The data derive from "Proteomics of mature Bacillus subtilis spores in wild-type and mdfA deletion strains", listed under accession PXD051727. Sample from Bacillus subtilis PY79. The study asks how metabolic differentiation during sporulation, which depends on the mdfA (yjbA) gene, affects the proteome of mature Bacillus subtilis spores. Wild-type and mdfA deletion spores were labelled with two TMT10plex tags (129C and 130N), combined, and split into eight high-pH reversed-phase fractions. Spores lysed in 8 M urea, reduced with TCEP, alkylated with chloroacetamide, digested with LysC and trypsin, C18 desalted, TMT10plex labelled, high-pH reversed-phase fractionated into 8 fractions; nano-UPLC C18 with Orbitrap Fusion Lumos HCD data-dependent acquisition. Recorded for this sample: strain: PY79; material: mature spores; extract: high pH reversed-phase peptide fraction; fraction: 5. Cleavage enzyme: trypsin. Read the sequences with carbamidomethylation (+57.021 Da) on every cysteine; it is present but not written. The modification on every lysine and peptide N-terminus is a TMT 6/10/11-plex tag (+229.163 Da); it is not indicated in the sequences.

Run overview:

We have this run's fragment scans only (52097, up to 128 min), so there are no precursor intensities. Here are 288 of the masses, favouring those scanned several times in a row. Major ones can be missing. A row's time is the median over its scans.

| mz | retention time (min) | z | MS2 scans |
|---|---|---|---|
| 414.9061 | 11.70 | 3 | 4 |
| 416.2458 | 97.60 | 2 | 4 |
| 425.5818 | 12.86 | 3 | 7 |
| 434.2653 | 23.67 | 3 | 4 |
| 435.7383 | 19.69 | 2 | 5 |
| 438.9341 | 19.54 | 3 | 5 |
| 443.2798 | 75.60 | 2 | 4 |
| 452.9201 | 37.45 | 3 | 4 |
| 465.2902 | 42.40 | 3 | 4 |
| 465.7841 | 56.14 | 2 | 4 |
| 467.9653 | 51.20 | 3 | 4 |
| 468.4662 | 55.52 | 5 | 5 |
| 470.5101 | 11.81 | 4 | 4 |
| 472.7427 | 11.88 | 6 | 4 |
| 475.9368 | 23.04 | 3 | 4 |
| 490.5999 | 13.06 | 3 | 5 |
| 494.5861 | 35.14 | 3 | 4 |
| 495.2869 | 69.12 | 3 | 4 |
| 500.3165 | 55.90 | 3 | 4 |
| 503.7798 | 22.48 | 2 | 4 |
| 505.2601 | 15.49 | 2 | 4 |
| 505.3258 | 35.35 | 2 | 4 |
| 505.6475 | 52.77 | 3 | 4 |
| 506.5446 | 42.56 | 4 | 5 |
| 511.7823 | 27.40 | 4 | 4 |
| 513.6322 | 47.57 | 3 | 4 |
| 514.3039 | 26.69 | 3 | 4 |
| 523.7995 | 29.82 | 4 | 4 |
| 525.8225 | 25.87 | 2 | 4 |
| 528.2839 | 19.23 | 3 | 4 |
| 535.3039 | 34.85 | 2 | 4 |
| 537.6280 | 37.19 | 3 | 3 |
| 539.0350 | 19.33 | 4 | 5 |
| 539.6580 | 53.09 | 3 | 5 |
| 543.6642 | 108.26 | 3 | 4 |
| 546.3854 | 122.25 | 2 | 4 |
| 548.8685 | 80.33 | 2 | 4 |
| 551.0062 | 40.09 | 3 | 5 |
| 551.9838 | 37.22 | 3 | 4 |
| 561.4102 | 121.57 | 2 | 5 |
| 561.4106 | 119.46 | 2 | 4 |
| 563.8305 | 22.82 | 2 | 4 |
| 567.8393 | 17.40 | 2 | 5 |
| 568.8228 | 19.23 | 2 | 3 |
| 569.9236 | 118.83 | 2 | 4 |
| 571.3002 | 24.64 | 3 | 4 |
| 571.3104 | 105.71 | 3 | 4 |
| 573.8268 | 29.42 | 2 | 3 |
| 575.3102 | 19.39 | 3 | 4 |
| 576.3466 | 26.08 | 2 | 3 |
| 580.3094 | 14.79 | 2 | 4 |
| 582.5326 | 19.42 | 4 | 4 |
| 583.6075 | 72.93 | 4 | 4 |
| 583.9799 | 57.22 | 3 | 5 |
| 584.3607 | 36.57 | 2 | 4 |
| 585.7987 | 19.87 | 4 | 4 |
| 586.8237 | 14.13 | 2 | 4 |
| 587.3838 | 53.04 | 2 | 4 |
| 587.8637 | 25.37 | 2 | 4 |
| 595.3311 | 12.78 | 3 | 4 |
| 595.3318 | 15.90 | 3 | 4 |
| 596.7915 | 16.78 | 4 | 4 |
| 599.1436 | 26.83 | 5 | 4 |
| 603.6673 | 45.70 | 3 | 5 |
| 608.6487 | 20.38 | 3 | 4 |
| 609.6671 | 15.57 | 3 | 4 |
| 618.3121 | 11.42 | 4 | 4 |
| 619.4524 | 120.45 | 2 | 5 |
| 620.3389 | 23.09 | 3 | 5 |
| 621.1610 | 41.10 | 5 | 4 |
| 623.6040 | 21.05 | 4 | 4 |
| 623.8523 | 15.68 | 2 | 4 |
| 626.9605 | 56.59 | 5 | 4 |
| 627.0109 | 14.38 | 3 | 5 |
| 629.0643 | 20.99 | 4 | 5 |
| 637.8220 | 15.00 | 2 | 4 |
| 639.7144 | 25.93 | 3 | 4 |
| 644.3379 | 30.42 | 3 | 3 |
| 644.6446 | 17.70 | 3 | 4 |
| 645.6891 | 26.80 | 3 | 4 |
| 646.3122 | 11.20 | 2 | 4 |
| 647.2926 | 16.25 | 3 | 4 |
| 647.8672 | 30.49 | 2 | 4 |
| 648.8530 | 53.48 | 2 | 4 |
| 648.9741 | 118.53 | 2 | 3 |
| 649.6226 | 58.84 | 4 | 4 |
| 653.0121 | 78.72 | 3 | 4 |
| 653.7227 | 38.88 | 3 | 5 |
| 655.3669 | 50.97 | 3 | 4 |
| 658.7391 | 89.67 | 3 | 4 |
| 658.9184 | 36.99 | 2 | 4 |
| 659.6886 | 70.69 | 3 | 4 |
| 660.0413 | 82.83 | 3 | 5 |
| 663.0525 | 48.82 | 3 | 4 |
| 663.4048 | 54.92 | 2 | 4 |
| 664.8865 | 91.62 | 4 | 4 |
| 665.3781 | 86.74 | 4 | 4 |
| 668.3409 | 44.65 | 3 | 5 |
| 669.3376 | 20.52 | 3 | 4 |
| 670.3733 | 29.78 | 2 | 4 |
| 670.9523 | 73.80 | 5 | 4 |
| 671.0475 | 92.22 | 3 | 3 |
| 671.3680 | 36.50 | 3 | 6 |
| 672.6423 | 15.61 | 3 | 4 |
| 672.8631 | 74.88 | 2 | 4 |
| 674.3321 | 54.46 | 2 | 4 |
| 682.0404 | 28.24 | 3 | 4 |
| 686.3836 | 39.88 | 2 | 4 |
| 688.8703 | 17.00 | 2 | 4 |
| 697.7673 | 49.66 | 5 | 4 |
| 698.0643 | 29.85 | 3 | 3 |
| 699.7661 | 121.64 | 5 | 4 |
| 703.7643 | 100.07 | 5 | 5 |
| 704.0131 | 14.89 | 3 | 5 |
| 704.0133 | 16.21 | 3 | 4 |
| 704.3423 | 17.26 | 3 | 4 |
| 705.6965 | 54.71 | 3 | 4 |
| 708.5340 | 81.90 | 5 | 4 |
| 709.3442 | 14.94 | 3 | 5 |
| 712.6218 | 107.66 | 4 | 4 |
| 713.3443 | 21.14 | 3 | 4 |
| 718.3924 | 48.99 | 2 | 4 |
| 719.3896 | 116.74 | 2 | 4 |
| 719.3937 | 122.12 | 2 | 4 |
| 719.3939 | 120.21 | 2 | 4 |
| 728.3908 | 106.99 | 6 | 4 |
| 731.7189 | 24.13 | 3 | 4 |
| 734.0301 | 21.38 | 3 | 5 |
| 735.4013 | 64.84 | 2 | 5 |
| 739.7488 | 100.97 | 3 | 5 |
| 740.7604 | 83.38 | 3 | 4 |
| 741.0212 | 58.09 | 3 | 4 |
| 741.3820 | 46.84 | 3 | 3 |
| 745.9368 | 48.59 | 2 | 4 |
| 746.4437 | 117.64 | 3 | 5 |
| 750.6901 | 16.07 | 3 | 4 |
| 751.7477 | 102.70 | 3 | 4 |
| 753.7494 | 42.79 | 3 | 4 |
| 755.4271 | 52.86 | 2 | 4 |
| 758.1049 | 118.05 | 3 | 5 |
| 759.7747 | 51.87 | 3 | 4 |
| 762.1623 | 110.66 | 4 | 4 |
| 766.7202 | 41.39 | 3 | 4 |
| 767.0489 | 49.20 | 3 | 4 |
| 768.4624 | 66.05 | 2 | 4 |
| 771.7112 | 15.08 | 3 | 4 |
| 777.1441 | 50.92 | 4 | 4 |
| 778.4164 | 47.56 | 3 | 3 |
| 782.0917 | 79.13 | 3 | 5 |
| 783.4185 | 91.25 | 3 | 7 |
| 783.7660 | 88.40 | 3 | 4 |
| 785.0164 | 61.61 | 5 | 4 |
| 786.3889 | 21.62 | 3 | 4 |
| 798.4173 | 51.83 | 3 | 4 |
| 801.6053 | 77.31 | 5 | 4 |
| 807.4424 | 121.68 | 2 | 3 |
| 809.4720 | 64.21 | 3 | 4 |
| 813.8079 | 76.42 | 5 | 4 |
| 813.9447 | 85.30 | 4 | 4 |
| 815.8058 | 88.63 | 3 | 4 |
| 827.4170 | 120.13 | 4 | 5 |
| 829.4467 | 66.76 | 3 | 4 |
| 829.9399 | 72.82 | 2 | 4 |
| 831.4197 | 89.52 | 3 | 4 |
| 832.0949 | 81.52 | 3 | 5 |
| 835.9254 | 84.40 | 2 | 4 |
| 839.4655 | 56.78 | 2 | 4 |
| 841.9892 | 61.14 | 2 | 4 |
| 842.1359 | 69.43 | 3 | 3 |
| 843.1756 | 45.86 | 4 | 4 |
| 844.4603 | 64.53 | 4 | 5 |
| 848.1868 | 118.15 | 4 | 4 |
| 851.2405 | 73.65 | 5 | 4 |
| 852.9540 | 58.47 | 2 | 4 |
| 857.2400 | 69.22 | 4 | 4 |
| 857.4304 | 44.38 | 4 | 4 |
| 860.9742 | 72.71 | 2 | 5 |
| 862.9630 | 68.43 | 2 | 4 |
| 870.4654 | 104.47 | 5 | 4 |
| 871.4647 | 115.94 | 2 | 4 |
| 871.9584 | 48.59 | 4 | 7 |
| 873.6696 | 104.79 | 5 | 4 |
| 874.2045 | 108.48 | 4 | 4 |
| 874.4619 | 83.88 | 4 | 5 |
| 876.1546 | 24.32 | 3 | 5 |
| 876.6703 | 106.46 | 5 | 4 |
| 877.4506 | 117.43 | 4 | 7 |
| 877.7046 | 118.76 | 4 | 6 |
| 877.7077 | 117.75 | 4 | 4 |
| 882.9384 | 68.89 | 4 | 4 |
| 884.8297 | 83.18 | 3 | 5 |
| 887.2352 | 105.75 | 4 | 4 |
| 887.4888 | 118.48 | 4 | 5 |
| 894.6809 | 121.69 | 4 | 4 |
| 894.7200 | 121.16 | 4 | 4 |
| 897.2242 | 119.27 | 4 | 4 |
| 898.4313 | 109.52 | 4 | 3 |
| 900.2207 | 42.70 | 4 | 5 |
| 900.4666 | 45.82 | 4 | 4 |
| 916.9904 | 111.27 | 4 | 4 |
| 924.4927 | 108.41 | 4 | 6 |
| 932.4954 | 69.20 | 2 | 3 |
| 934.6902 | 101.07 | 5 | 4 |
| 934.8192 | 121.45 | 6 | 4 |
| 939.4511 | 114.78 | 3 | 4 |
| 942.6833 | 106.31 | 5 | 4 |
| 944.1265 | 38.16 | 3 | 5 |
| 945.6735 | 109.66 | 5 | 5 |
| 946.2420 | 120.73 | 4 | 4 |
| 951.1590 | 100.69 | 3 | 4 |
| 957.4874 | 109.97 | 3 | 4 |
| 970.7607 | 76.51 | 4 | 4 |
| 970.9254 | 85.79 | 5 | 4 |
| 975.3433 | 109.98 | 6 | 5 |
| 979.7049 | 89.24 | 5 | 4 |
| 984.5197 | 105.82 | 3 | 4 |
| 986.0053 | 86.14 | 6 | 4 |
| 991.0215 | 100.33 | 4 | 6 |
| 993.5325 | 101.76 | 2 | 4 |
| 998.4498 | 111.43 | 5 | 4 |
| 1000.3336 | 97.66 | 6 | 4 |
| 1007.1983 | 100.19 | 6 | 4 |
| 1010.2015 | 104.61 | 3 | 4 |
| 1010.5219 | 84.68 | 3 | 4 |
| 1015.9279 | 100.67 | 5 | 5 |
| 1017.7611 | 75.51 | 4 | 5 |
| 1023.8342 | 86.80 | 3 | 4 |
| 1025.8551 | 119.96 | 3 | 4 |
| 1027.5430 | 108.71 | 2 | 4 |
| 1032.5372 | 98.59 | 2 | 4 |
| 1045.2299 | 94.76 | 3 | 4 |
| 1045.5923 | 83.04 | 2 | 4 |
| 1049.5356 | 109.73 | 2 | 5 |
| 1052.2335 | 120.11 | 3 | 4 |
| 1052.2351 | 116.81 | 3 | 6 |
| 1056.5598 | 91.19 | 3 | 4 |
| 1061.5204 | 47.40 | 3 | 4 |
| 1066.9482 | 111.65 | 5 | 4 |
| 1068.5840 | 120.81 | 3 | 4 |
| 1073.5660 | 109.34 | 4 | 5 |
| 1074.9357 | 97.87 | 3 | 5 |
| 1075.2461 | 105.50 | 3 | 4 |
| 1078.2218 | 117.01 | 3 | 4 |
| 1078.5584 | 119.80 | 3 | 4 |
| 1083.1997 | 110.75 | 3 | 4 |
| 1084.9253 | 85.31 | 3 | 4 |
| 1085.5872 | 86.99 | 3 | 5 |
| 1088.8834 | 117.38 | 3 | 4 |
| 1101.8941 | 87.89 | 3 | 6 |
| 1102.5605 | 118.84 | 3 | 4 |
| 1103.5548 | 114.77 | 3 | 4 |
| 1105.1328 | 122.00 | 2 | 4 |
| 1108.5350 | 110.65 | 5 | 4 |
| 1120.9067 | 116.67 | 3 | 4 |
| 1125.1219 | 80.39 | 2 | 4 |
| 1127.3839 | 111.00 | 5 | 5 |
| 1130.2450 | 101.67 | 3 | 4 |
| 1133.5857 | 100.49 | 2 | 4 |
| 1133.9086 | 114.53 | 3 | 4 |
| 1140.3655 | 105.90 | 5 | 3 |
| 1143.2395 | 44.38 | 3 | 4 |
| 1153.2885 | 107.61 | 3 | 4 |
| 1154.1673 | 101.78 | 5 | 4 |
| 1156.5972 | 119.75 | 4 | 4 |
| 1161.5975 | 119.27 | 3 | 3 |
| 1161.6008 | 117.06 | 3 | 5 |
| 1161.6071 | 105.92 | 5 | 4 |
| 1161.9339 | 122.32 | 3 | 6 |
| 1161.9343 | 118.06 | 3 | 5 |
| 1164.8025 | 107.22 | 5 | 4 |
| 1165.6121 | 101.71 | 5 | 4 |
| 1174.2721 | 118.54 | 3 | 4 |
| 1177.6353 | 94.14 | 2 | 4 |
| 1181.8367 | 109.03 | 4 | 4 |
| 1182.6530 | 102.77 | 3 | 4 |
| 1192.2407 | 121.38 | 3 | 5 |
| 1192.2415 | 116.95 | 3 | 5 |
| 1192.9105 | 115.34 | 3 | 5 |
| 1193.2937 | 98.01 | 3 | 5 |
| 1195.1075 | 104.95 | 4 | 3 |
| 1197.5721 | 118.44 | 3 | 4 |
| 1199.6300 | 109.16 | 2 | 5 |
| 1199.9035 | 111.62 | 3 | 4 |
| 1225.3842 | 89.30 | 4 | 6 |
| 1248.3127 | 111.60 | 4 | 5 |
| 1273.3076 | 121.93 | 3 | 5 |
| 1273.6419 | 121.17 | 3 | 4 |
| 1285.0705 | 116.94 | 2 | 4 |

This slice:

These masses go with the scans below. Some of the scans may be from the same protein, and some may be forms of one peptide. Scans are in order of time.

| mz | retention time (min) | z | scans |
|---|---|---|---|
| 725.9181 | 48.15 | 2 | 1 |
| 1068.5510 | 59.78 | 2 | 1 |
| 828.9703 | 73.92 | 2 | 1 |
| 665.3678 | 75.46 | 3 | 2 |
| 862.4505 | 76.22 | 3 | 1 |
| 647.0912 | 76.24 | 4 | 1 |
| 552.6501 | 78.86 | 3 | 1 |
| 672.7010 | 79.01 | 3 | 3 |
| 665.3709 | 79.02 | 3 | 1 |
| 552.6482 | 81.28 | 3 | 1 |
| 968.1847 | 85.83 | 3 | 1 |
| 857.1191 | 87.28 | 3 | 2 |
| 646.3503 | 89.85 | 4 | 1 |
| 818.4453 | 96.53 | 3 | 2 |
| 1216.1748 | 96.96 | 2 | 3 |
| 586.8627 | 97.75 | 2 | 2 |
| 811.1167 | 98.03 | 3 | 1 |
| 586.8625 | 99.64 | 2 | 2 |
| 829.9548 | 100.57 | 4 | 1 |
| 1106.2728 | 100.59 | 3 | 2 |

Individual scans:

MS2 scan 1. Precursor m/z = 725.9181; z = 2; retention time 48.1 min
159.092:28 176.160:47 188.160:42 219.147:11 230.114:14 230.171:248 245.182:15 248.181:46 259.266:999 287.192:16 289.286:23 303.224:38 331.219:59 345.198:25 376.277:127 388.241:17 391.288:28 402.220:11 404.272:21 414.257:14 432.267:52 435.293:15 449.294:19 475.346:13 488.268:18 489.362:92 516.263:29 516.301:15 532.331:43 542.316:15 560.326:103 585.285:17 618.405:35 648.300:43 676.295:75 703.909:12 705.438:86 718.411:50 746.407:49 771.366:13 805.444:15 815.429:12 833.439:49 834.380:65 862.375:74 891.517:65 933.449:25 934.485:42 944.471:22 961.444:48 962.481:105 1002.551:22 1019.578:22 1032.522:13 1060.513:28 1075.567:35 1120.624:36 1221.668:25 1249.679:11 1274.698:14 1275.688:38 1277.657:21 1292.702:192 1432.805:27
Candidate: TTQWSEIK - almost certain
From: Ribonuclease J1 (rnjA, Q45493)
Annotation:
y1	376.277
y2	489.362
y3	618.405
y4	705.438
y5	891.517
y6	1019.578
y7	1120.624
b1	331.219
b2	432.267
b3	560.326
b4	746.407
b5	833.439
b6	962.481
b7	1075.567
y6-NH3	1002.551
b2-H2O	414.257
b3-H2O	542.316
b5-H2O	815.429
b6-H2O	944.471
a1	303.224
a2	404.272
a3	532.331
a4	718.411
a5	805.444
a6	934.485
imm. W	159.092
whole tag	230.171

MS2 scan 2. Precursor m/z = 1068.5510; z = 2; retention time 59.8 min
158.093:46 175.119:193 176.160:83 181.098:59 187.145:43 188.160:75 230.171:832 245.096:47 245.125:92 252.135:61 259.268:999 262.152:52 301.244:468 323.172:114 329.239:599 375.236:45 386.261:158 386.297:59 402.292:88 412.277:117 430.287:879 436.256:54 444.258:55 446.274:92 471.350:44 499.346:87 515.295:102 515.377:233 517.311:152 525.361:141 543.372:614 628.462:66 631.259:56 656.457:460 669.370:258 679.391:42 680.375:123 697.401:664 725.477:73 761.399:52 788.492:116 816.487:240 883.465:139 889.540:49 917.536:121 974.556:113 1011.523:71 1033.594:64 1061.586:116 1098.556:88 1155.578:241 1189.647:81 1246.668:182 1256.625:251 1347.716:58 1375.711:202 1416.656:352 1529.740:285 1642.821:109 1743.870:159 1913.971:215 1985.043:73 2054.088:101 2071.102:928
Candidate: VTILCTGSQGEPM[Oxidation]AALSR - almost certain
From: Ribonuclease J1 (rnjA, Q45493)
Annotation:
y1	175.119
y2	262.152
y3	375.236
y4	446.274
y5	517.311
y7	761.399
b1	329.239
b2	430.287
b3	543.372
b4	656.457
b5	816.487
b6	917.536
b7	974.556
b8	1061.586
b9	1189.647
b10	1246.668
b11	1375.711
y1-NH3	158.093
y2-NH3	245.125
y7-CH4SO	697.401
y9-CH4SO	883.465
y10-CH4SO	1011.523
y11-CH4SO	1098.556
y12-CH4SO	1155.578
y13-CH4SO	1256.625
y14-CH4SO	1416.656
y15-CH4SO	1529.740
y16-CH4SO	1642.821
b2-H2O	412.277
b3-H2O	525.361
b15-H2O	1743.870
a1	301.244
a2	402.292
a3	515.377
a4	628.462
a5	788.492
a6	889.540
a8	1033.594
a11	1347.716
int PM[Oxidation]	245.096
whole tag	230.171

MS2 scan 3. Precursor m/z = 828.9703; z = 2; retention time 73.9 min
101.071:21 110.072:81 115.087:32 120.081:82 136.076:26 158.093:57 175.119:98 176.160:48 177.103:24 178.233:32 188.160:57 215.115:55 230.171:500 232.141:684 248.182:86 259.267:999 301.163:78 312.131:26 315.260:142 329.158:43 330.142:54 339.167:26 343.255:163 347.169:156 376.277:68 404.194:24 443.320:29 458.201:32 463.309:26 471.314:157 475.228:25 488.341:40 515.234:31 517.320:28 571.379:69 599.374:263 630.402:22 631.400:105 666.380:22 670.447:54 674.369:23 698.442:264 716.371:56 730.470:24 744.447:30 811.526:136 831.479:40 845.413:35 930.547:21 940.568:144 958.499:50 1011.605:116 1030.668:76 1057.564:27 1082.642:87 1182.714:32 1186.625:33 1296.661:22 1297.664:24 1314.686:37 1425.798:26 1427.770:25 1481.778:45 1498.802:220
Candidate: LQQVIEAAVQN[Deamidated]GR via the M+1 peak - highly likely
From: Ribonuclease J1 (rnjA, Q45493)
Annotation:
y1	175.119
y2	232.141
y3	347.169
y4	475.228
y7	716.371
y8	845.413
y9	958.499
y10	1057.564
b1	343.255
b2	471.314
b3	599.374
b4	698.442
b5	811.526
b6	940.568
b7	1011.605
b8	1082.642
y1-NH3	158.093
y2-NH3	215.115
y3-H2O	329.158
y3-NH3	330.142
y4-NH3	458.201
y12-NH3	1296.661
a1	315.260
a2	443.320
a3	571.379
a4	670.447
imm. Q	101.071
whole tag	230.171
y12-NH3 iso1	1297.664

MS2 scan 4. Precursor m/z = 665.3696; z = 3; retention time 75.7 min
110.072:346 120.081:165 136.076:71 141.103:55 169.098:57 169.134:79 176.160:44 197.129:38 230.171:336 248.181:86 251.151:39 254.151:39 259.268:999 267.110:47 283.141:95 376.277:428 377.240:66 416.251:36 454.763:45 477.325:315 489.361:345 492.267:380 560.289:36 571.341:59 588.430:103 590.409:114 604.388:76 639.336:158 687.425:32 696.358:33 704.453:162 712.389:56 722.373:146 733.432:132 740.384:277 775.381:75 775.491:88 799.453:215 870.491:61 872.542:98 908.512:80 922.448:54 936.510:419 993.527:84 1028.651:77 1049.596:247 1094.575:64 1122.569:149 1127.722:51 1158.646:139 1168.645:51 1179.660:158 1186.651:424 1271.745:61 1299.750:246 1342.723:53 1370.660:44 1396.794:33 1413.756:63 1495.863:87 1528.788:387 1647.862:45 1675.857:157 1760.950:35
Candidate: FDFTPVGEPANLTK - almost certain
From: Ribonuclease J1 (rnjA, Q45493)
Annotation:
y1	376.277
y2	477.325
y3	590.409
y4	704.453
y5	775.491
y6	872.542
b1	377.240
b2	492.267
b3	639.336
b4	740.384
b6	936.510
b7	993.527
b8	1122.569
y4-NH3	687.425
b4-H2O	722.373
a4	712.389
a6	908.512
a8	1094.575
int PVG	254.151
int PAN	283.141
imm. F	120.081
whole tag	230.171

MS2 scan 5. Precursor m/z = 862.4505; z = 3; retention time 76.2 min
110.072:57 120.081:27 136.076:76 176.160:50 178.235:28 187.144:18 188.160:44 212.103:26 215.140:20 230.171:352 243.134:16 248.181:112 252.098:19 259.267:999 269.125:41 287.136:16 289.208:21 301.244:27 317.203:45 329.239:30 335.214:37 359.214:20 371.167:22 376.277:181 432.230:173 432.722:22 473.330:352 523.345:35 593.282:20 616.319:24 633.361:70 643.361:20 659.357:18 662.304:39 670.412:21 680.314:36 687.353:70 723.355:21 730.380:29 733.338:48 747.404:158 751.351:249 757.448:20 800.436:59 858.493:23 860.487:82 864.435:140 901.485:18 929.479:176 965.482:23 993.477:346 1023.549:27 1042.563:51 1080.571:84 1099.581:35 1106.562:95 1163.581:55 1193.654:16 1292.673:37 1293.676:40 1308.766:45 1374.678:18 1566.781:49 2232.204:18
Candidate: SM[Oxidation]ESAIEIGQTLGYINCPK - almost certain
From: Ribonuclease J1 (rnjA, Q45493)
Annotation:
y1	376.277
y2	473.330
y3	633.361
y4	747.404
y5	860.487
y6	1023.549
y7	1080.571
y8	1193.654
b1	317.203
b3	593.282
b4	680.314
b5	751.351
b6	864.435
b7	993.477
b8	1106.562
b9	1163.581
y4-NH3	730.380
b4-CH4SO	616.319
b4-H2O	662.304
b5-CH4SO	687.353
b5-H2O	733.338
b6-CH4SO	800.436
b7-CH4SO	929.479
b8-CH4SO	1042.563
b9-CH4SO	1099.581
b11-H2O	1374.678
a1	289.208
a5	723.355
a7	965.482
int TL-CO	187.144
int TL	215.140
int IE	243.134
int GQT-H2O	269.125
int GQT	287.136
imm. Y	136.076
whole tag	230.171

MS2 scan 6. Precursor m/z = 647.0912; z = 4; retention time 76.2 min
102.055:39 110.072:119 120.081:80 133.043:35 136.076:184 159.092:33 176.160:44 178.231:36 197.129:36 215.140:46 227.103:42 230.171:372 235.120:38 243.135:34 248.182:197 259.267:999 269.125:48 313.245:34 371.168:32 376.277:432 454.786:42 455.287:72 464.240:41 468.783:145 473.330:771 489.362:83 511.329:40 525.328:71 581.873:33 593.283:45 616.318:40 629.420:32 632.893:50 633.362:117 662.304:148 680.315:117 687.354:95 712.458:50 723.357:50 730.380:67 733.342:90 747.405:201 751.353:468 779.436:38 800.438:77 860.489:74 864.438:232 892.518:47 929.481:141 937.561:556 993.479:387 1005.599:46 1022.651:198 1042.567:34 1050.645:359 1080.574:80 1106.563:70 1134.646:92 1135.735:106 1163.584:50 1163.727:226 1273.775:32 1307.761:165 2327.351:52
The same neutral mass as scan 5, at another charge and at about the same time. Shared peaks include that scan's b8, b9, y1, y2, y3, y4, y5 and y7.
Candidate: SM[Oxidation]ESAIEIGQTLGYINCPK - almost certain
From: Ribonuclease J1 (rnjA, Q45493)
Annotation:
y1	376.277
y2	473.330
y3	633.362
y4	747.405
y5	860.489
y7	1080.574
b2	464.240
b3	593.283
b4	680.315
b5	751.353
b6	864.438
b7	993.479
b8	1106.563
b9	1163.584
y4-NH3	730.380
b4-CH4SO	616.318
b4-H2O	662.304
b5-CH4SO	687.354
b5-H2O	733.342
b6-CH4SO	800.438
b7-CH4SO	929.481
b8-CH4SO	1042.567
a5	723.357
int TL-H2O	197.129
int TL	215.140
int IE	243.135
imm. E	102.055
imm. C(cam)	133.043
imm. Y	136.076
whole tag	230.171

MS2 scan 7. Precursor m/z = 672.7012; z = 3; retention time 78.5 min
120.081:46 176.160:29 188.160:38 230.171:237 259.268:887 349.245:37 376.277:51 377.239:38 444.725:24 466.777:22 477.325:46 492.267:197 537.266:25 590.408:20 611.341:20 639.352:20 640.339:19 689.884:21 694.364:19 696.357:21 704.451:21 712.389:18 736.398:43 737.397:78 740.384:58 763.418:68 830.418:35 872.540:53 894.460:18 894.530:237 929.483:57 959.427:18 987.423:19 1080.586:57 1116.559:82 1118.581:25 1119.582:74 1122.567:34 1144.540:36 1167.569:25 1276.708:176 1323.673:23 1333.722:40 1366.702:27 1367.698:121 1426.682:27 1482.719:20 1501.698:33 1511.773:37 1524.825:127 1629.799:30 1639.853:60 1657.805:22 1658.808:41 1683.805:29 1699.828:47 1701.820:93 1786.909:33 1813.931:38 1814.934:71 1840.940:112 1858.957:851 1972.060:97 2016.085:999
Relative to scan 4, this peptide measures about 21.99 Da heavier. Shared peaks include scan 4's b1, b2, b4, y1, y2, y3, y4 and y6. Shifted by that mass: that scan's b8 to 1144.540.
Candidate: FDFTPVGEPANLTK + a sodium ion in place of a proton (+21.982 Da) (site open) - highly likely
From: Ribonuclease J1 (rnjA, Q45493)
Annotation:
y1	376.277
y2	477.325
y3	590.408
y4	704.451
y6	872.540
y8	1080.586
y10	1276.708
y12	1524.825
y13	1639.853
b1	377.239
b2	492.267
b4	740.384
b8	1144.540
b11	1426.682
a1	349.245
a3	611.341
a4	712.389
a8	1116.559
precursor	2016.085
imm. F	120.081
whole tag	230.171

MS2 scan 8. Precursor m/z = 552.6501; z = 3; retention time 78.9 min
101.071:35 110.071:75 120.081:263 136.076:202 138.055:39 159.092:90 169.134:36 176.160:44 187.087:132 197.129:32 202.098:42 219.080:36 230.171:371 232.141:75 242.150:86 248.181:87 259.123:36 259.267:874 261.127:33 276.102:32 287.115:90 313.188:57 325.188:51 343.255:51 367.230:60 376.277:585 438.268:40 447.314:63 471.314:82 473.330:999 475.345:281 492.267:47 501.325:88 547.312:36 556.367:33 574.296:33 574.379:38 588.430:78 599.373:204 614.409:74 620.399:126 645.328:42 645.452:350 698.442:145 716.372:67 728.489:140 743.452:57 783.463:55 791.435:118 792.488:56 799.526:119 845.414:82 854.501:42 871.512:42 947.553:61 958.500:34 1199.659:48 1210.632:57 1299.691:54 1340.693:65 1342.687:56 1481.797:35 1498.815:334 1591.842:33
Candidate: LQQVIEAAVQN[Deamidated]GR - more likely than not; LQQVIEAAVQ[Deamidated]NGR - less likely
Localization is not certain.
From: Ribonuclease J1 (rnjA, Q45493)
Annotation (best match):
y2	232.141
y5	574.296
y6	645.328
y7	716.372
y8	845.414
y9	958.500
b1	343.255
b2	471.314
b3	599.373
b4	698.442
imm. Q	101.071
whole tag	230.171

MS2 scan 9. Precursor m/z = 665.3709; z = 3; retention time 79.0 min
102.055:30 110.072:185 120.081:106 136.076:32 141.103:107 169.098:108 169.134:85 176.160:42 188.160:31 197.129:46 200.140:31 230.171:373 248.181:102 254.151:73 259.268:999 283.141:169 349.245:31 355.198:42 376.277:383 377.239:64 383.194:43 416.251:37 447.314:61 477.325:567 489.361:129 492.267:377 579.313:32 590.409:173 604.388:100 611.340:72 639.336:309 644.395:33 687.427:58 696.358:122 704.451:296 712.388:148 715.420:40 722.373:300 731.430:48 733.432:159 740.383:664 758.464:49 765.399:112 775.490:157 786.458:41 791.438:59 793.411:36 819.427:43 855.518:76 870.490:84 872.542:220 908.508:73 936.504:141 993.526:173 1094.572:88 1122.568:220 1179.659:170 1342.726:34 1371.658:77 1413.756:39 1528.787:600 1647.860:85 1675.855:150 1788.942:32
The same precursor as scan 4, but 3 min later. Shared peaks include scan 4's b7, b8, y1, y2, y3, y4, y5 and y6.
Candidate: FDFTPVGEPANLTK - almost certain
From: Ribonuclease J1 (rnjA, Q45493)
Annotation:
y1	376.277
y2	477.325
y3	590.409
y4	704.451
y5	775.490
y6	872.542
b1	377.239
b2	492.267
b3	639.336
b4	740.383
b6	936.504
b7	993.526
b8	1122.568
y4-NH3	687.427
y5-NH3	758.464
y6-NH3	855.518
b4-H2O	722.373
b5-H2O	819.427
a1	349.245
a3	611.340
a4	712.388
a6	908.508
a8	1094.572
int PA-CO	141.103
int PA	169.098
int PV-CO	169.134
int PV	197.129
int PVG	254.151
int PAN	283.141
int TPVG	355.198
int PVGE	383.194
imm. E	102.055
imm. F	120.081
whole tag	230.171

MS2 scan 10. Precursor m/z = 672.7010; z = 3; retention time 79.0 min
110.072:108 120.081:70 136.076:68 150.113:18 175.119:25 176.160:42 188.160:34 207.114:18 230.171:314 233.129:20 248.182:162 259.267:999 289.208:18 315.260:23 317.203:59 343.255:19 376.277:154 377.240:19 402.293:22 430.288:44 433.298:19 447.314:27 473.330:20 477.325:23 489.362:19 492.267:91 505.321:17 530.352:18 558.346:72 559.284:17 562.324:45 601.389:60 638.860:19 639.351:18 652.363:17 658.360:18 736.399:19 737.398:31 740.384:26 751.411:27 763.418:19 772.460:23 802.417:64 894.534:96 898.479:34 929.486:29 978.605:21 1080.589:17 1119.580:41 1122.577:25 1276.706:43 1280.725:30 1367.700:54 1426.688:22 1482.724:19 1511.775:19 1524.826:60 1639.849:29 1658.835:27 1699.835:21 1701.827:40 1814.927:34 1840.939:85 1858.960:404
Same neutral mass and time as scan 7, whose b2, b4, b11, y2, y8, y10, y12 and y13 are here too. So this is probably the same peptide, although on its own this scan gives no match.
Candidate: no peptide assigned

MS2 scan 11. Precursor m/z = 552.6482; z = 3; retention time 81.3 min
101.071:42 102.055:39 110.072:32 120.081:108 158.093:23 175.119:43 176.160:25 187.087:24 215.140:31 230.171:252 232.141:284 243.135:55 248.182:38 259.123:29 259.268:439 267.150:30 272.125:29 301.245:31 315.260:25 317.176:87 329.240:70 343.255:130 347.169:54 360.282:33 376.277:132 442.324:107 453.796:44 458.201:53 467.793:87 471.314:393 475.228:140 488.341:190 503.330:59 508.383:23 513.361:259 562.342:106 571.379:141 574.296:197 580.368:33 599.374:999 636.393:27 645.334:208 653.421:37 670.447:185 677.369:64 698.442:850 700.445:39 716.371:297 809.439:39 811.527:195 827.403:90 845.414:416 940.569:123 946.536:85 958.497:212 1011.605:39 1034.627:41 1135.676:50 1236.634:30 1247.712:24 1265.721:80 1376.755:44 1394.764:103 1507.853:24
Candidate: LQQVIEAAVQN[Deamidated]GR - almost certain
From: Ribonuclease J1 (rnjA, Q45493)
Annotation:
y1	175.119
y2	232.141
y3	347.169
y4	475.228
y5	574.296
y6	645.334
y7	716.371
y8	845.414
y9	958.497
b1	343.255
b2	471.314
b3	599.374
b4	698.442
b5	811.527
b6	940.569
b7	1011.605
y1-NH3	158.093
y4-NH3	458.201
y8-H2O	827.403
a1	315.260
a3	571.379
a4	670.447
int IE-CO	215.140
int IE	243.135
int EAA	272.125
imm. Q	101.071
imm. E	102.055
whole tag	230.171

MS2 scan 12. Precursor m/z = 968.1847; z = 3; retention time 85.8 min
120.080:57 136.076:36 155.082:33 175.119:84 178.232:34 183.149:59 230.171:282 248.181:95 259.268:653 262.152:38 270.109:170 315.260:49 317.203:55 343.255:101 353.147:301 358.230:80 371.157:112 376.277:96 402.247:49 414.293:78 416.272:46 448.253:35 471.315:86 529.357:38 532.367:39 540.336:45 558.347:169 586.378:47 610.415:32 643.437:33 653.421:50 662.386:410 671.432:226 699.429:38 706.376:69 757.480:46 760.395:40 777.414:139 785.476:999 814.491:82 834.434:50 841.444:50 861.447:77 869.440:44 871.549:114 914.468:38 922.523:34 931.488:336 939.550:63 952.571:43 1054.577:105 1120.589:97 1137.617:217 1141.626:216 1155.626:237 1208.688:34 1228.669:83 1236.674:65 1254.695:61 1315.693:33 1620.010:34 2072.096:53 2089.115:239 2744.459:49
Candidate: QISINPGDTVVFSSSPIPGN[Deamidated]TISVSR - almost certain
From: Ribonuclease J1 (rnjA, Q45493)
Annotation:
y1	175.119
y2	262.152
y4	448.253
y6	662.386
y7	777.414
y8	834.434
y9	931.488
y11	1141.626
y12	1228.669
y13	1315.693
b1	358.230
b2	471.315
b3	558.347
b4	671.432
b5	785.476
b7	939.550
b8	1054.577
b9	1155.626
b10	1254.695
y9-NH3	914.468
b3-H2O	540.336
b4-H2O	653.421
b7-NH3	922.523
b9-H2O	1137.617
b10-H2O	1236.674
a4	643.437
a5	757.480
int PG	155.082
int PGD	270.109
int PGDT	371.157
imm. F	120.080
whole tag	230.171

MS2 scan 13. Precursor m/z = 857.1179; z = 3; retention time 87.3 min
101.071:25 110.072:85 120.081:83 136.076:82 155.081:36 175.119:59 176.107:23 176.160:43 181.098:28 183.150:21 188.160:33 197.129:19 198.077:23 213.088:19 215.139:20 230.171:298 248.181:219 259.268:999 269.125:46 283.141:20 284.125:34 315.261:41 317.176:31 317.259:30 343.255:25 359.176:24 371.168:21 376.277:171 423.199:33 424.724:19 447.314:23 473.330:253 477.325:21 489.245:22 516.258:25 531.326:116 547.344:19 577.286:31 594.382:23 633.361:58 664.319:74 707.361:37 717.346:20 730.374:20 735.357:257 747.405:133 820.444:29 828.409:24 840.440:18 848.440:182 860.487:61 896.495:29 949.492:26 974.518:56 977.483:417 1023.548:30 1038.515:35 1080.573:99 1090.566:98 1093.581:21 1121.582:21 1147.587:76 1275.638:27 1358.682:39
Relative to scan 5, the neutral mass is about 16.00 Da lighter. Recurring here: that scan's y1, y2, y3, y4, y5, y6 and y7. Moved by the same mass: scan 5's b3 to 577.286, b4 to 664.319, b5 to 735.357, b6 to 848.440, b7 to 977.483.
Candidate: SMESAIEIGQTLGYINCPK - almost certain
From: Ribonuclease J1 (rnjA, Q45493)
Annotation:
y1	376.277
y2	473.330
y3	633.361
y4	747.405
y5	860.487
y6	1023.548
y7	1080.573
b3	577.286
b4	664.319
b5	735.357
b6	848.440
b7	977.483
b8	1090.566
b9	1147.587
b10	1275.638
y4-NH3	730.374
b5-H2O	717.346
b11-H2O	1358.682
a5	707.361
a6	820.444
a7	949.492
int TL-H2O	197.129
int TL	215.139
imm. Q	101.071
imm. Y	136.076
whole tag	230.171

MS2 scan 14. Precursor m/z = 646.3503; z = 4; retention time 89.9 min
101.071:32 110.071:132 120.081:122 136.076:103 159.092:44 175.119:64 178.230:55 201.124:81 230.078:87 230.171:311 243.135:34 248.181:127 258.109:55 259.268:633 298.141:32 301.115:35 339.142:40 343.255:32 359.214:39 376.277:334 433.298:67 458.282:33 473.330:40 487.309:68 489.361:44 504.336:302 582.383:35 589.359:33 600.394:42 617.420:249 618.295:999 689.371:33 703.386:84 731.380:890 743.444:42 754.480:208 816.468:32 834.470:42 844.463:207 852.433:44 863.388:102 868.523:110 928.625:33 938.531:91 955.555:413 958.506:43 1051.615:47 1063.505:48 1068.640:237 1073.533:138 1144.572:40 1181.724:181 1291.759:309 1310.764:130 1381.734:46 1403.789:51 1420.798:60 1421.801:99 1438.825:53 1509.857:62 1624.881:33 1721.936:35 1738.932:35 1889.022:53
Candidate: ESGDLINDAQELISNHLQK - almost certain
From: Ribonuclease J1 (rnjA, Q45493)
Annotation:
y1	376.277
y2	504.336
y3	617.420
y4	754.480
y5	868.523
y6	955.555
y7	1068.640
y8	1181.724
y9	1310.764
y10	1438.825
y11	1509.857
y12	1624.881
y13	1738.932
b1	359.214
b4	618.295
b5	731.380
b6	844.463
b7	958.506
b8	1073.533
b9	1144.572
y2-NH3	487.309
y3-NH3	600.394
y6-NH3	938.531
y7-NH3	1051.615
y10-NH3	1421.801
a5	703.386
a6	816.468
int IS	201.124
int ND	230.078
int EL	243.135
int QE	258.109
int NDA	301.115
int SNH	339.142
imm. Q	101.071
imm. H	110.071
whole tag	230.171

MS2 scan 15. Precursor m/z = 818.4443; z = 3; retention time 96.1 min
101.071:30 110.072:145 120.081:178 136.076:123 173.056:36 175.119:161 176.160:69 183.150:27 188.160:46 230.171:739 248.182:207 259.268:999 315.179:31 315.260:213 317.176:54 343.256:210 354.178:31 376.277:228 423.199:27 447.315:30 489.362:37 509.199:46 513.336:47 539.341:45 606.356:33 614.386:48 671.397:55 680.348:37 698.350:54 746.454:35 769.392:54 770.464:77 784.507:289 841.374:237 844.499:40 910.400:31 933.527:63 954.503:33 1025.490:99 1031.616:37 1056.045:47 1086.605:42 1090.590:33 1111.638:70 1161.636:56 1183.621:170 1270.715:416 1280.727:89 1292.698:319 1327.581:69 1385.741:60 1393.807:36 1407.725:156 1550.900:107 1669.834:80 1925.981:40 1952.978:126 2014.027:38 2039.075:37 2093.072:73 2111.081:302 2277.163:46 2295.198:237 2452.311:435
Candidate: IPSGSVYIDGSGIGDIGNIVLR, carrying a sodium ion in place of a proton (+21.982 Da) at an undetermined site - about even
From: Ribonuclease J1 (rnjA, Q45493), if the peptide is right
Annotation:
y1	175.119
y7	784.507
y13	1270.715
y14	1407.725
y20	2014.027
y21	2111.081
y21²⁺	1056.045
b1	343.256
b5	671.397
b6	770.464
b7	933.527
b9	1183.621
b15	1669.834
y21-H2O	2093.072
a1	315.260
imm. Y	136.076
whole tag	230.171

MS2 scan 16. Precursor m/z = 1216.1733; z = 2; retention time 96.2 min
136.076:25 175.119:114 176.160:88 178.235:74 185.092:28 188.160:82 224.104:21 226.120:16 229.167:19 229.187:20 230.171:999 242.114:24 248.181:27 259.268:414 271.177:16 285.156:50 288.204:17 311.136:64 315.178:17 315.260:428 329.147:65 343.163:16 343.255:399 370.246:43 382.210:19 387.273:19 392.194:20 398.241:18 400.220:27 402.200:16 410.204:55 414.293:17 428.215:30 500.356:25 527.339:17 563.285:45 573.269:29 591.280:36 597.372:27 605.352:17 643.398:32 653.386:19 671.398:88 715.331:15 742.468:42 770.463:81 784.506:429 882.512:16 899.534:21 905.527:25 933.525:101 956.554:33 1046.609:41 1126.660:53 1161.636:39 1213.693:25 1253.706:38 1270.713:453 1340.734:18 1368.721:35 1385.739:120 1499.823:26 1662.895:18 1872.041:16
Candidate: IPSGSVYIDGSGIGDIGNIVLR - almost certain
From: Ribonuclease J1 (rnjA, Q45493)
Annotation:
y1	175.119
y2	288.204
y3	387.273
y4	500.356
y7	784.506
y8	899.534
y9	956.554
y11	1126.660
y12	1213.693
y13	1270.713
y14	1385.739
b1	343.255
b3	527.339
b5	671.398
b6	770.463
b7	933.525
b8	1046.609
b9	1161.636
y2-NH3	271.177
y3-NH3	370.246
y5-NH3	597.372
y8-NH3	882.512
y14-NH3	1368.721
b5-H2O	653.386
a1	315.260
a5	643.398
a6	742.468
a7	905.527
int PS	185.092
int PSG-H2O	224.104
int PSG	242.114
int IGN	285.156
int PSGS	329.147
int GIGD	343.163
int IGNI	398.241
int PSGSV	428.215
int PSGSVY	591.280
imm. Y	136.076
whole tag	230.171

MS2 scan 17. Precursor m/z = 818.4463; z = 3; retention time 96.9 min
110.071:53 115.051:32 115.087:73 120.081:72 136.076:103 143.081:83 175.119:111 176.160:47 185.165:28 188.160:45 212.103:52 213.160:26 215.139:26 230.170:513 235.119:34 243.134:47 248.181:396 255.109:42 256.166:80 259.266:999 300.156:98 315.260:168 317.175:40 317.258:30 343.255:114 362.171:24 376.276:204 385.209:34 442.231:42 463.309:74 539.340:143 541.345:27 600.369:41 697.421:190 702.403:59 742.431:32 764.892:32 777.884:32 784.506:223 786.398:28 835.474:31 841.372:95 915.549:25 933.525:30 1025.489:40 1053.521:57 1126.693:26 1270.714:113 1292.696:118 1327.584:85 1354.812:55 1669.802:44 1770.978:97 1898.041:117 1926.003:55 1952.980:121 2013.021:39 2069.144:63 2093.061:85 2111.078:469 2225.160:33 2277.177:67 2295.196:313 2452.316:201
Candidate: IPSGSVYIDGSGIGDIGNIVLR + a sodium ion in place of a proton (+21.982 Da) (site open) - about even
From: Ribonuclease J1 (rnjA, Q45493), if the peptide is right
Annotation:
y1	175.119
y7	784.506
y13	1292.696
y21	2111.078
b1	343.255
b7	933.525
y21-H2O	2093.061
a1	315.260
imm. Y	136.076
whole tag	230.170

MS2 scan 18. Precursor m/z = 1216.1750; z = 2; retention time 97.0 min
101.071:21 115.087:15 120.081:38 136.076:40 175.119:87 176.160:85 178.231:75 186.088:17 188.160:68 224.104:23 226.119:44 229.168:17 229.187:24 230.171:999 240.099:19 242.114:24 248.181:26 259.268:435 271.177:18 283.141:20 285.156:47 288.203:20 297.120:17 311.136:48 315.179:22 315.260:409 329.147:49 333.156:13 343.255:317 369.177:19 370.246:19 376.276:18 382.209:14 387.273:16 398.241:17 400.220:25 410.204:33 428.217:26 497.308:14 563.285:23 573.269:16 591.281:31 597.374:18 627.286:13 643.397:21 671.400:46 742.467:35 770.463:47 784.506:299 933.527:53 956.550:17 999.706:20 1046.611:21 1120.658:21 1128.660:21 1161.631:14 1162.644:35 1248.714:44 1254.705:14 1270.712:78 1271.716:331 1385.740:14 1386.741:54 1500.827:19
The same precursor as scan 16. Recurring here: that scan's b9, y1, y2, y3, y7, y9, y13 and y14.
Candidate: IPSGSVYIDGSGIGDIGNIVLR - almost certain
From: Ribonuclease J1 (rnjA, Q45493)
Annotation:
y1	175.119
y2	288.203
y3	387.273
y7	784.506
y9	956.550
y13	1270.712
y14	1385.740
b1	343.255
b5	671.400
b6	770.463
b7	933.527
b8	1046.611
b9	1161.631
y2-NH3	271.177
y3-NH3	370.246
y5-NH3	597.374
a1	315.260
a5	643.397
a6	742.467
int PSG-H2O	224.104
int PSG	242.114
int IGN	285.156
int PSGS	329.147
int IGNI	398.241
int PSGSV	428.217
int PSGSVY	591.281
imm. Y	136.076
whole tag	230.171

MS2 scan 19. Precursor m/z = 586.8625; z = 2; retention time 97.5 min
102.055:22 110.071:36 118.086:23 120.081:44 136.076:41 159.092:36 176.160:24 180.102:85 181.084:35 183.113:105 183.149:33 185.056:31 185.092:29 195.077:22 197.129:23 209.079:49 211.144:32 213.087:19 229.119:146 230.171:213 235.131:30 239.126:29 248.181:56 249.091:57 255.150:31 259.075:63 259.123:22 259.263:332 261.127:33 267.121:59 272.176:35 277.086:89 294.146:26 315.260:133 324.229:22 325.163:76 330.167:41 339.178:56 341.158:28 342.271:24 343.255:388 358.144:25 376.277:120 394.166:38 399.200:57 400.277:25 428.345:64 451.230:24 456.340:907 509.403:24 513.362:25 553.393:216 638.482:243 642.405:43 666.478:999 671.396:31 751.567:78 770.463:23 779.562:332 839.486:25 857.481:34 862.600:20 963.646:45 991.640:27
Candidate: ILPIIM[Oxidation]EV - about even; IIPIIM[Oxidation]EV - about even
The sequence fits with Ile and with Leu.
From: Ribonuclease J1 (rnjA, Q45493) (or a close relative)
Annotation (best match):
y1	118.086
y3	394.166
b1	343.255
b2	456.340
b3	553.393
b4	666.478
b5	779.562
y2-H2O	229.119
y3-CH4SO	330.167
b6-CH4SO	862.600
b7-CH4SO	991.640
a1	315.260
a2	428.345
a4	638.482
a5	751.567
int LP-CO	183.149
int LP	211.144
int M[Oxidation]E-CO	249.091
int M[Oxidation]E-H2O	259.075
int IM[Oxidation]	261.127
int M[Oxidation]E	277.086
int LPI	324.229
imm. E	102.055
whole tag	230.171

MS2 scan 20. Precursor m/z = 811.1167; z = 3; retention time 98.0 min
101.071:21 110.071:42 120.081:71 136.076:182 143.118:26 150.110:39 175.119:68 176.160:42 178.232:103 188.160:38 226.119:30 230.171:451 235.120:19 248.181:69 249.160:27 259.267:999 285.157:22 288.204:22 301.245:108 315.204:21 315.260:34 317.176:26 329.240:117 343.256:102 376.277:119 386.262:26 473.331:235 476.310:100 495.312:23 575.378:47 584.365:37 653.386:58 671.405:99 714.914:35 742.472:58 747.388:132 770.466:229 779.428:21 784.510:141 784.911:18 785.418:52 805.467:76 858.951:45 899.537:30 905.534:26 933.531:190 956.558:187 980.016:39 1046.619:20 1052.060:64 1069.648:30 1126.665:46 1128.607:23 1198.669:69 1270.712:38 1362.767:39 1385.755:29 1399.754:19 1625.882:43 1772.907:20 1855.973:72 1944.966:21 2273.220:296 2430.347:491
The same neutral mass as scan 16, in a different charge state, but 2 min later. The peaks in common include that scan's y1, y2, y7, y8, y9, y11, y13 and y14.
Candidate: IPSGSVYIDGSGIGDIGNIVLR - almost certain
From: Ribonuclease J1 (rnjA, Q45493)
Annotation:
y1	175.119
y2	288.204
y7	784.510
y8	899.537
y9	956.558
y10	1069.648
y11	1126.665
y13	1270.712
y14	1385.755
b1	343.256
b4	584.365
b5	671.405
b6	770.466
b7	933.531
b8	1046.619
b5-H2O	653.386
a1	315.260
a6	742.472
a7	905.534
int IGN	285.157
imm. Y	136.076
whole tag	230.171

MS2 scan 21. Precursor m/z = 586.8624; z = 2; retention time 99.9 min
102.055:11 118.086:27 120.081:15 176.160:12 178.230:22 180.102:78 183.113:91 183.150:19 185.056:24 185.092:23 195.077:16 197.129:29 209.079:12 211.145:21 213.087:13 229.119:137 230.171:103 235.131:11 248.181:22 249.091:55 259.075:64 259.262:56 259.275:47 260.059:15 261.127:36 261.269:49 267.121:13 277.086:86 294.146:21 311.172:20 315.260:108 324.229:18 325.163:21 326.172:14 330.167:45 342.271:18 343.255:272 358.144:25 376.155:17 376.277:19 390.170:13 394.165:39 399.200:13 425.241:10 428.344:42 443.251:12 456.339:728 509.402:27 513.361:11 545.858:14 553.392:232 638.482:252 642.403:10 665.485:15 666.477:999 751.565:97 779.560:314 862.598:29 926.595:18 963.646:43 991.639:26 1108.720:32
Candidate: ILPIIM[Oxidation]EV - about even; IIPIIM[Oxidation]EV - about even
The sequence fits with Ile and with Leu.
From: Ribonuclease J1 (rnjA, Q45493) (or a close relative)
Annotation (best match):
y1	118.086
y3	394.165
b1	343.255
b2	456.339
b3	553.392
b4	666.477
b5	779.560
b6	926.595
y2-H2O	229.119
y3-CH4SO	330.167
y3-H2O	376.155
y4-CH4SO	443.251
b6-CH4SO	862.598
b7-CH4SO	991.639
a1	315.260
a2	428.344
a4	638.482
a5	751.565
int LP-CO	183.150
int LP	211.145
int M[Oxidation]E-CO	249.091
int M[Oxidation]E-H2O	259.075
int IM[Oxidation]	261.127
int M[Oxidation]E	277.086
int LPI	324.229
int IM[Oxidation]E	390.170
imm. E	102.055
whole tag	230.171

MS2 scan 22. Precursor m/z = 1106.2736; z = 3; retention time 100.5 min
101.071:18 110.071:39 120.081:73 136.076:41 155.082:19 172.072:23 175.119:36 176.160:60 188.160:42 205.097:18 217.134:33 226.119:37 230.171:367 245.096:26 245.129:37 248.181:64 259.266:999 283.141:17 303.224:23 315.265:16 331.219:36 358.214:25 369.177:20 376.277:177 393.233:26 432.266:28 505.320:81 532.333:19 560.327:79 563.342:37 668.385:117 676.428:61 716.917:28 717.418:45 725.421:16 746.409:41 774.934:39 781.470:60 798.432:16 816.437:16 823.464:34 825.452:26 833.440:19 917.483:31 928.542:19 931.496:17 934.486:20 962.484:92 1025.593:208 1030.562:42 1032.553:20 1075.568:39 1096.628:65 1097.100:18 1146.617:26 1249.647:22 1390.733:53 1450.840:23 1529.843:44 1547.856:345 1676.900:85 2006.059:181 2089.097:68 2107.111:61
Candidate: TTQWSEIKN[Deamidated]EITDTLAPFLYEK via the M+1 peak - highly likely
From: Ribonuclease J1 (rnjA, Q45493)
Annotation:
y1	376.277
y2	505.320
y3	668.385
y4	781.470
y5	928.542
y6	1025.593
y7	1096.628
b1	331.219
b2	432.266
b3	560.327
b4	746.409
b5	833.440
b6	962.484
b7	1075.568
b8²⁺	716.917
b9	1547.856
b10	1676.900
b13	2006.059
b14	2107.111
b9-H2O	1529.843
b14-H2O	2089.097
a1	303.224
a3	532.333
a6	934.486
int PF-CO	217.134
int PF	245.129
int PFL	358.214
imm. Q	101.071
imm. F	120.081
imm. Y	136.076
whole tag	230.171
b8²⁺ iso1	717.418

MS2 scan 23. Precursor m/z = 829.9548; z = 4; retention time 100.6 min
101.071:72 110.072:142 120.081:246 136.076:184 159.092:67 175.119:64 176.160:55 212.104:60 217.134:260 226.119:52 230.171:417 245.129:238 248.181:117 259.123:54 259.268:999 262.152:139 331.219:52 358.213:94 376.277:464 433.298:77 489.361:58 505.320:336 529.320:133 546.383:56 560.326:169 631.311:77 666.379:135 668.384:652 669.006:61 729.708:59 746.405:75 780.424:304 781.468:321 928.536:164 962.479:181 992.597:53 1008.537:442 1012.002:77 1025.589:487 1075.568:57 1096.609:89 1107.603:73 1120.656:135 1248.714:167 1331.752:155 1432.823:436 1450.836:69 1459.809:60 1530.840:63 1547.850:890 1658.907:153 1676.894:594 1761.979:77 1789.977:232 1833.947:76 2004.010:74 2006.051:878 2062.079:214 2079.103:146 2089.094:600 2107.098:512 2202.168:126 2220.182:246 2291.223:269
Candidate: TTQWSEIKN[Deamidated]EITDTLAPFLYEK via the M+1 peak - highly likely
From: Ribonuclease J1 (rnjA, Q45493)
Annotation:
y1	376.277
y2	505.320
y3	668.384
y4	781.468
y5	928.536
y6	1025.589
b1	331.219
b3	560.326
b4	746.405
b6	962.479
b7	1075.568
b8	1432.823
b9	1547.850
b10	1676.894
b11	1789.977
b13	2006.051
b14	2107.098
b15	2220.182
b16	2291.223
b14-H2O	2089.094
b15-H2O	2202.168
a11	1761.979
a14	2079.103
int PF-CO	217.134
int PF	245.129
int PFL	358.213
imm. Q	101.071
imm. F	120.081
imm. Y	136.076
imm. W	159.092
whole tag	230.171

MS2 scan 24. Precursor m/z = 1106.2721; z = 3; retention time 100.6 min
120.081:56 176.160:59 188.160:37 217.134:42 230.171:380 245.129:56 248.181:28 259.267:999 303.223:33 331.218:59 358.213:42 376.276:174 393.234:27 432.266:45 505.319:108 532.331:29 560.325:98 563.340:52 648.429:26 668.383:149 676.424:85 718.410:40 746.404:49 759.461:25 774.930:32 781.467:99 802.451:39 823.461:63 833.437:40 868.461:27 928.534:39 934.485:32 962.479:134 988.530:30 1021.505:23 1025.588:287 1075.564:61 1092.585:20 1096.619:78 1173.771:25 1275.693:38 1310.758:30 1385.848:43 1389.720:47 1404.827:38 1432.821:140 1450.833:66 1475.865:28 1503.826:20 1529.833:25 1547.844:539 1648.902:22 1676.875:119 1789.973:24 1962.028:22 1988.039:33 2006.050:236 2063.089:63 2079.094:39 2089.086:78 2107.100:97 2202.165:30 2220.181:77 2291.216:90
Candidate: TTQWSEIKN[Deamidated]EITDTLAPFLYEK via the M+1 peak - highly likely
From: Ribonuclease J1 (rnjA, Q45493)
Annotation:
y1	376.276
y2	505.319
y3	668.383
y4	781.467
y5	928.534
y6	1025.588
y7	1096.619
y9	1310.758
b1	331.218
b2	432.266
b3	560.325
b4	746.404
b5	833.437
b6	962.479
b7	1075.564
b8	1432.821
b9	1547.844
b11	1789.973
b13	2006.050
b14	2107.100
b15	2220.181
b16	2291.216
b9-H2O	1529.833
b13-H2O	1988.039
b14-H2O	2089.086
b15-H2O	2202.165
a1	303.223
a3	532.331
a4	718.410
a6	934.485
a8	1404.827
a14	2079.094
int PF-CO	217.134
int PF	245.129
int PFL	358.213
imm. F	120.081
whole tag	230.171

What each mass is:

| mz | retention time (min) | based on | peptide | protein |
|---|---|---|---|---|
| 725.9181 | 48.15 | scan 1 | TTQWSEIK | rnjA |
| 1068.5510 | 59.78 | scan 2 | VTILCTGSQGEPM[Oxidation]AALSR | rnjA |
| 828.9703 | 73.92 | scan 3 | LQQVIEAAVQN[Deamidated]GR via the M+1 peak | rnjA |
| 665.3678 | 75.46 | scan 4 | FDFTPVGEPANLTK | rnjA |
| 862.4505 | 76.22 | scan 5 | SM[Oxidation]ESAIEIGQTLGYINCPK | rnjA |
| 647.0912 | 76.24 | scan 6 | SM[Oxidation]ESAIEIGQTLGYINCPK | rnjA |
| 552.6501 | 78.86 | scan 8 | LQQVIEAAVQN[Deamidated]GR (site uncertain) | rnjA |
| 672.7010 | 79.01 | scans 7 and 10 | FDFTPVGEPANLTK, carrying a sodium ion in place of a proton (+21.982 Da) at an undetermined site | rnjA |
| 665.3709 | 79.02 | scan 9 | FDFTPVGEPANLTK | rnjA |
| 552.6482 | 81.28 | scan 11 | LQQVIEAAVQN[Deamidated]GR | rnjA |
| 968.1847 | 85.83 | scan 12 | QISINPGDTVVFSSSPIPGN[Deamidated]TISVSR | rnjA |
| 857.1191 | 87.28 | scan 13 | SMESAIEIGQTLGYINCPK | rnjA |
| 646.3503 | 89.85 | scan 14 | ESGDLINDAQELISNHLQK | rnjA |
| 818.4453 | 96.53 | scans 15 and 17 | IPSGSVYIDGSGIGDIGNIVLR with a sodium ion in place of a proton (+21.982 Da); the site is not settled (only a guess) | rnjA, if the peptide is right |
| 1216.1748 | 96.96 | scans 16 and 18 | IPSGSVYIDGSGIGDIGNIVLR | rnjA |
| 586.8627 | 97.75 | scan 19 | ILPIIM[Oxidation]EV (I or L uncertain) | rnjA (or a close relative) |
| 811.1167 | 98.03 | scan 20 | IPSGSVYIDGSGIGDIGNIVLR | rnjA |
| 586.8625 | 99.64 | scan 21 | ILPIIM[Oxidation]EV (I or L uncertain) | rnjA (or a close relative) |
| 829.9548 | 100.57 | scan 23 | TTQWSEIKN[Deamidated]EITDTLAPFLYEK via the M+1 peak | rnjA |
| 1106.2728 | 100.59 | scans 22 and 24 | TTQWSEIKN[Deamidated]EITDTLAPFLYEK via the M+1 peak | rnjA |

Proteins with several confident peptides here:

- Scans 1, 2, 3, 4, 5, 6, 7, 8, 9, 11, 12, 13, 14, 16, 18, 19, 20, 21, 22, 23 and 24: 10 peptides of Ribonuclease J1 (rnjA, Q45493). These scans cover residues 167-180, 238-250, 258-276, 293-310, 318-343, 435-456, 496-514, 520-541 and 548-555 of its 555 residues. 1 of the peptides could also come from a close relative. Scans 15 and 17 may belong here too.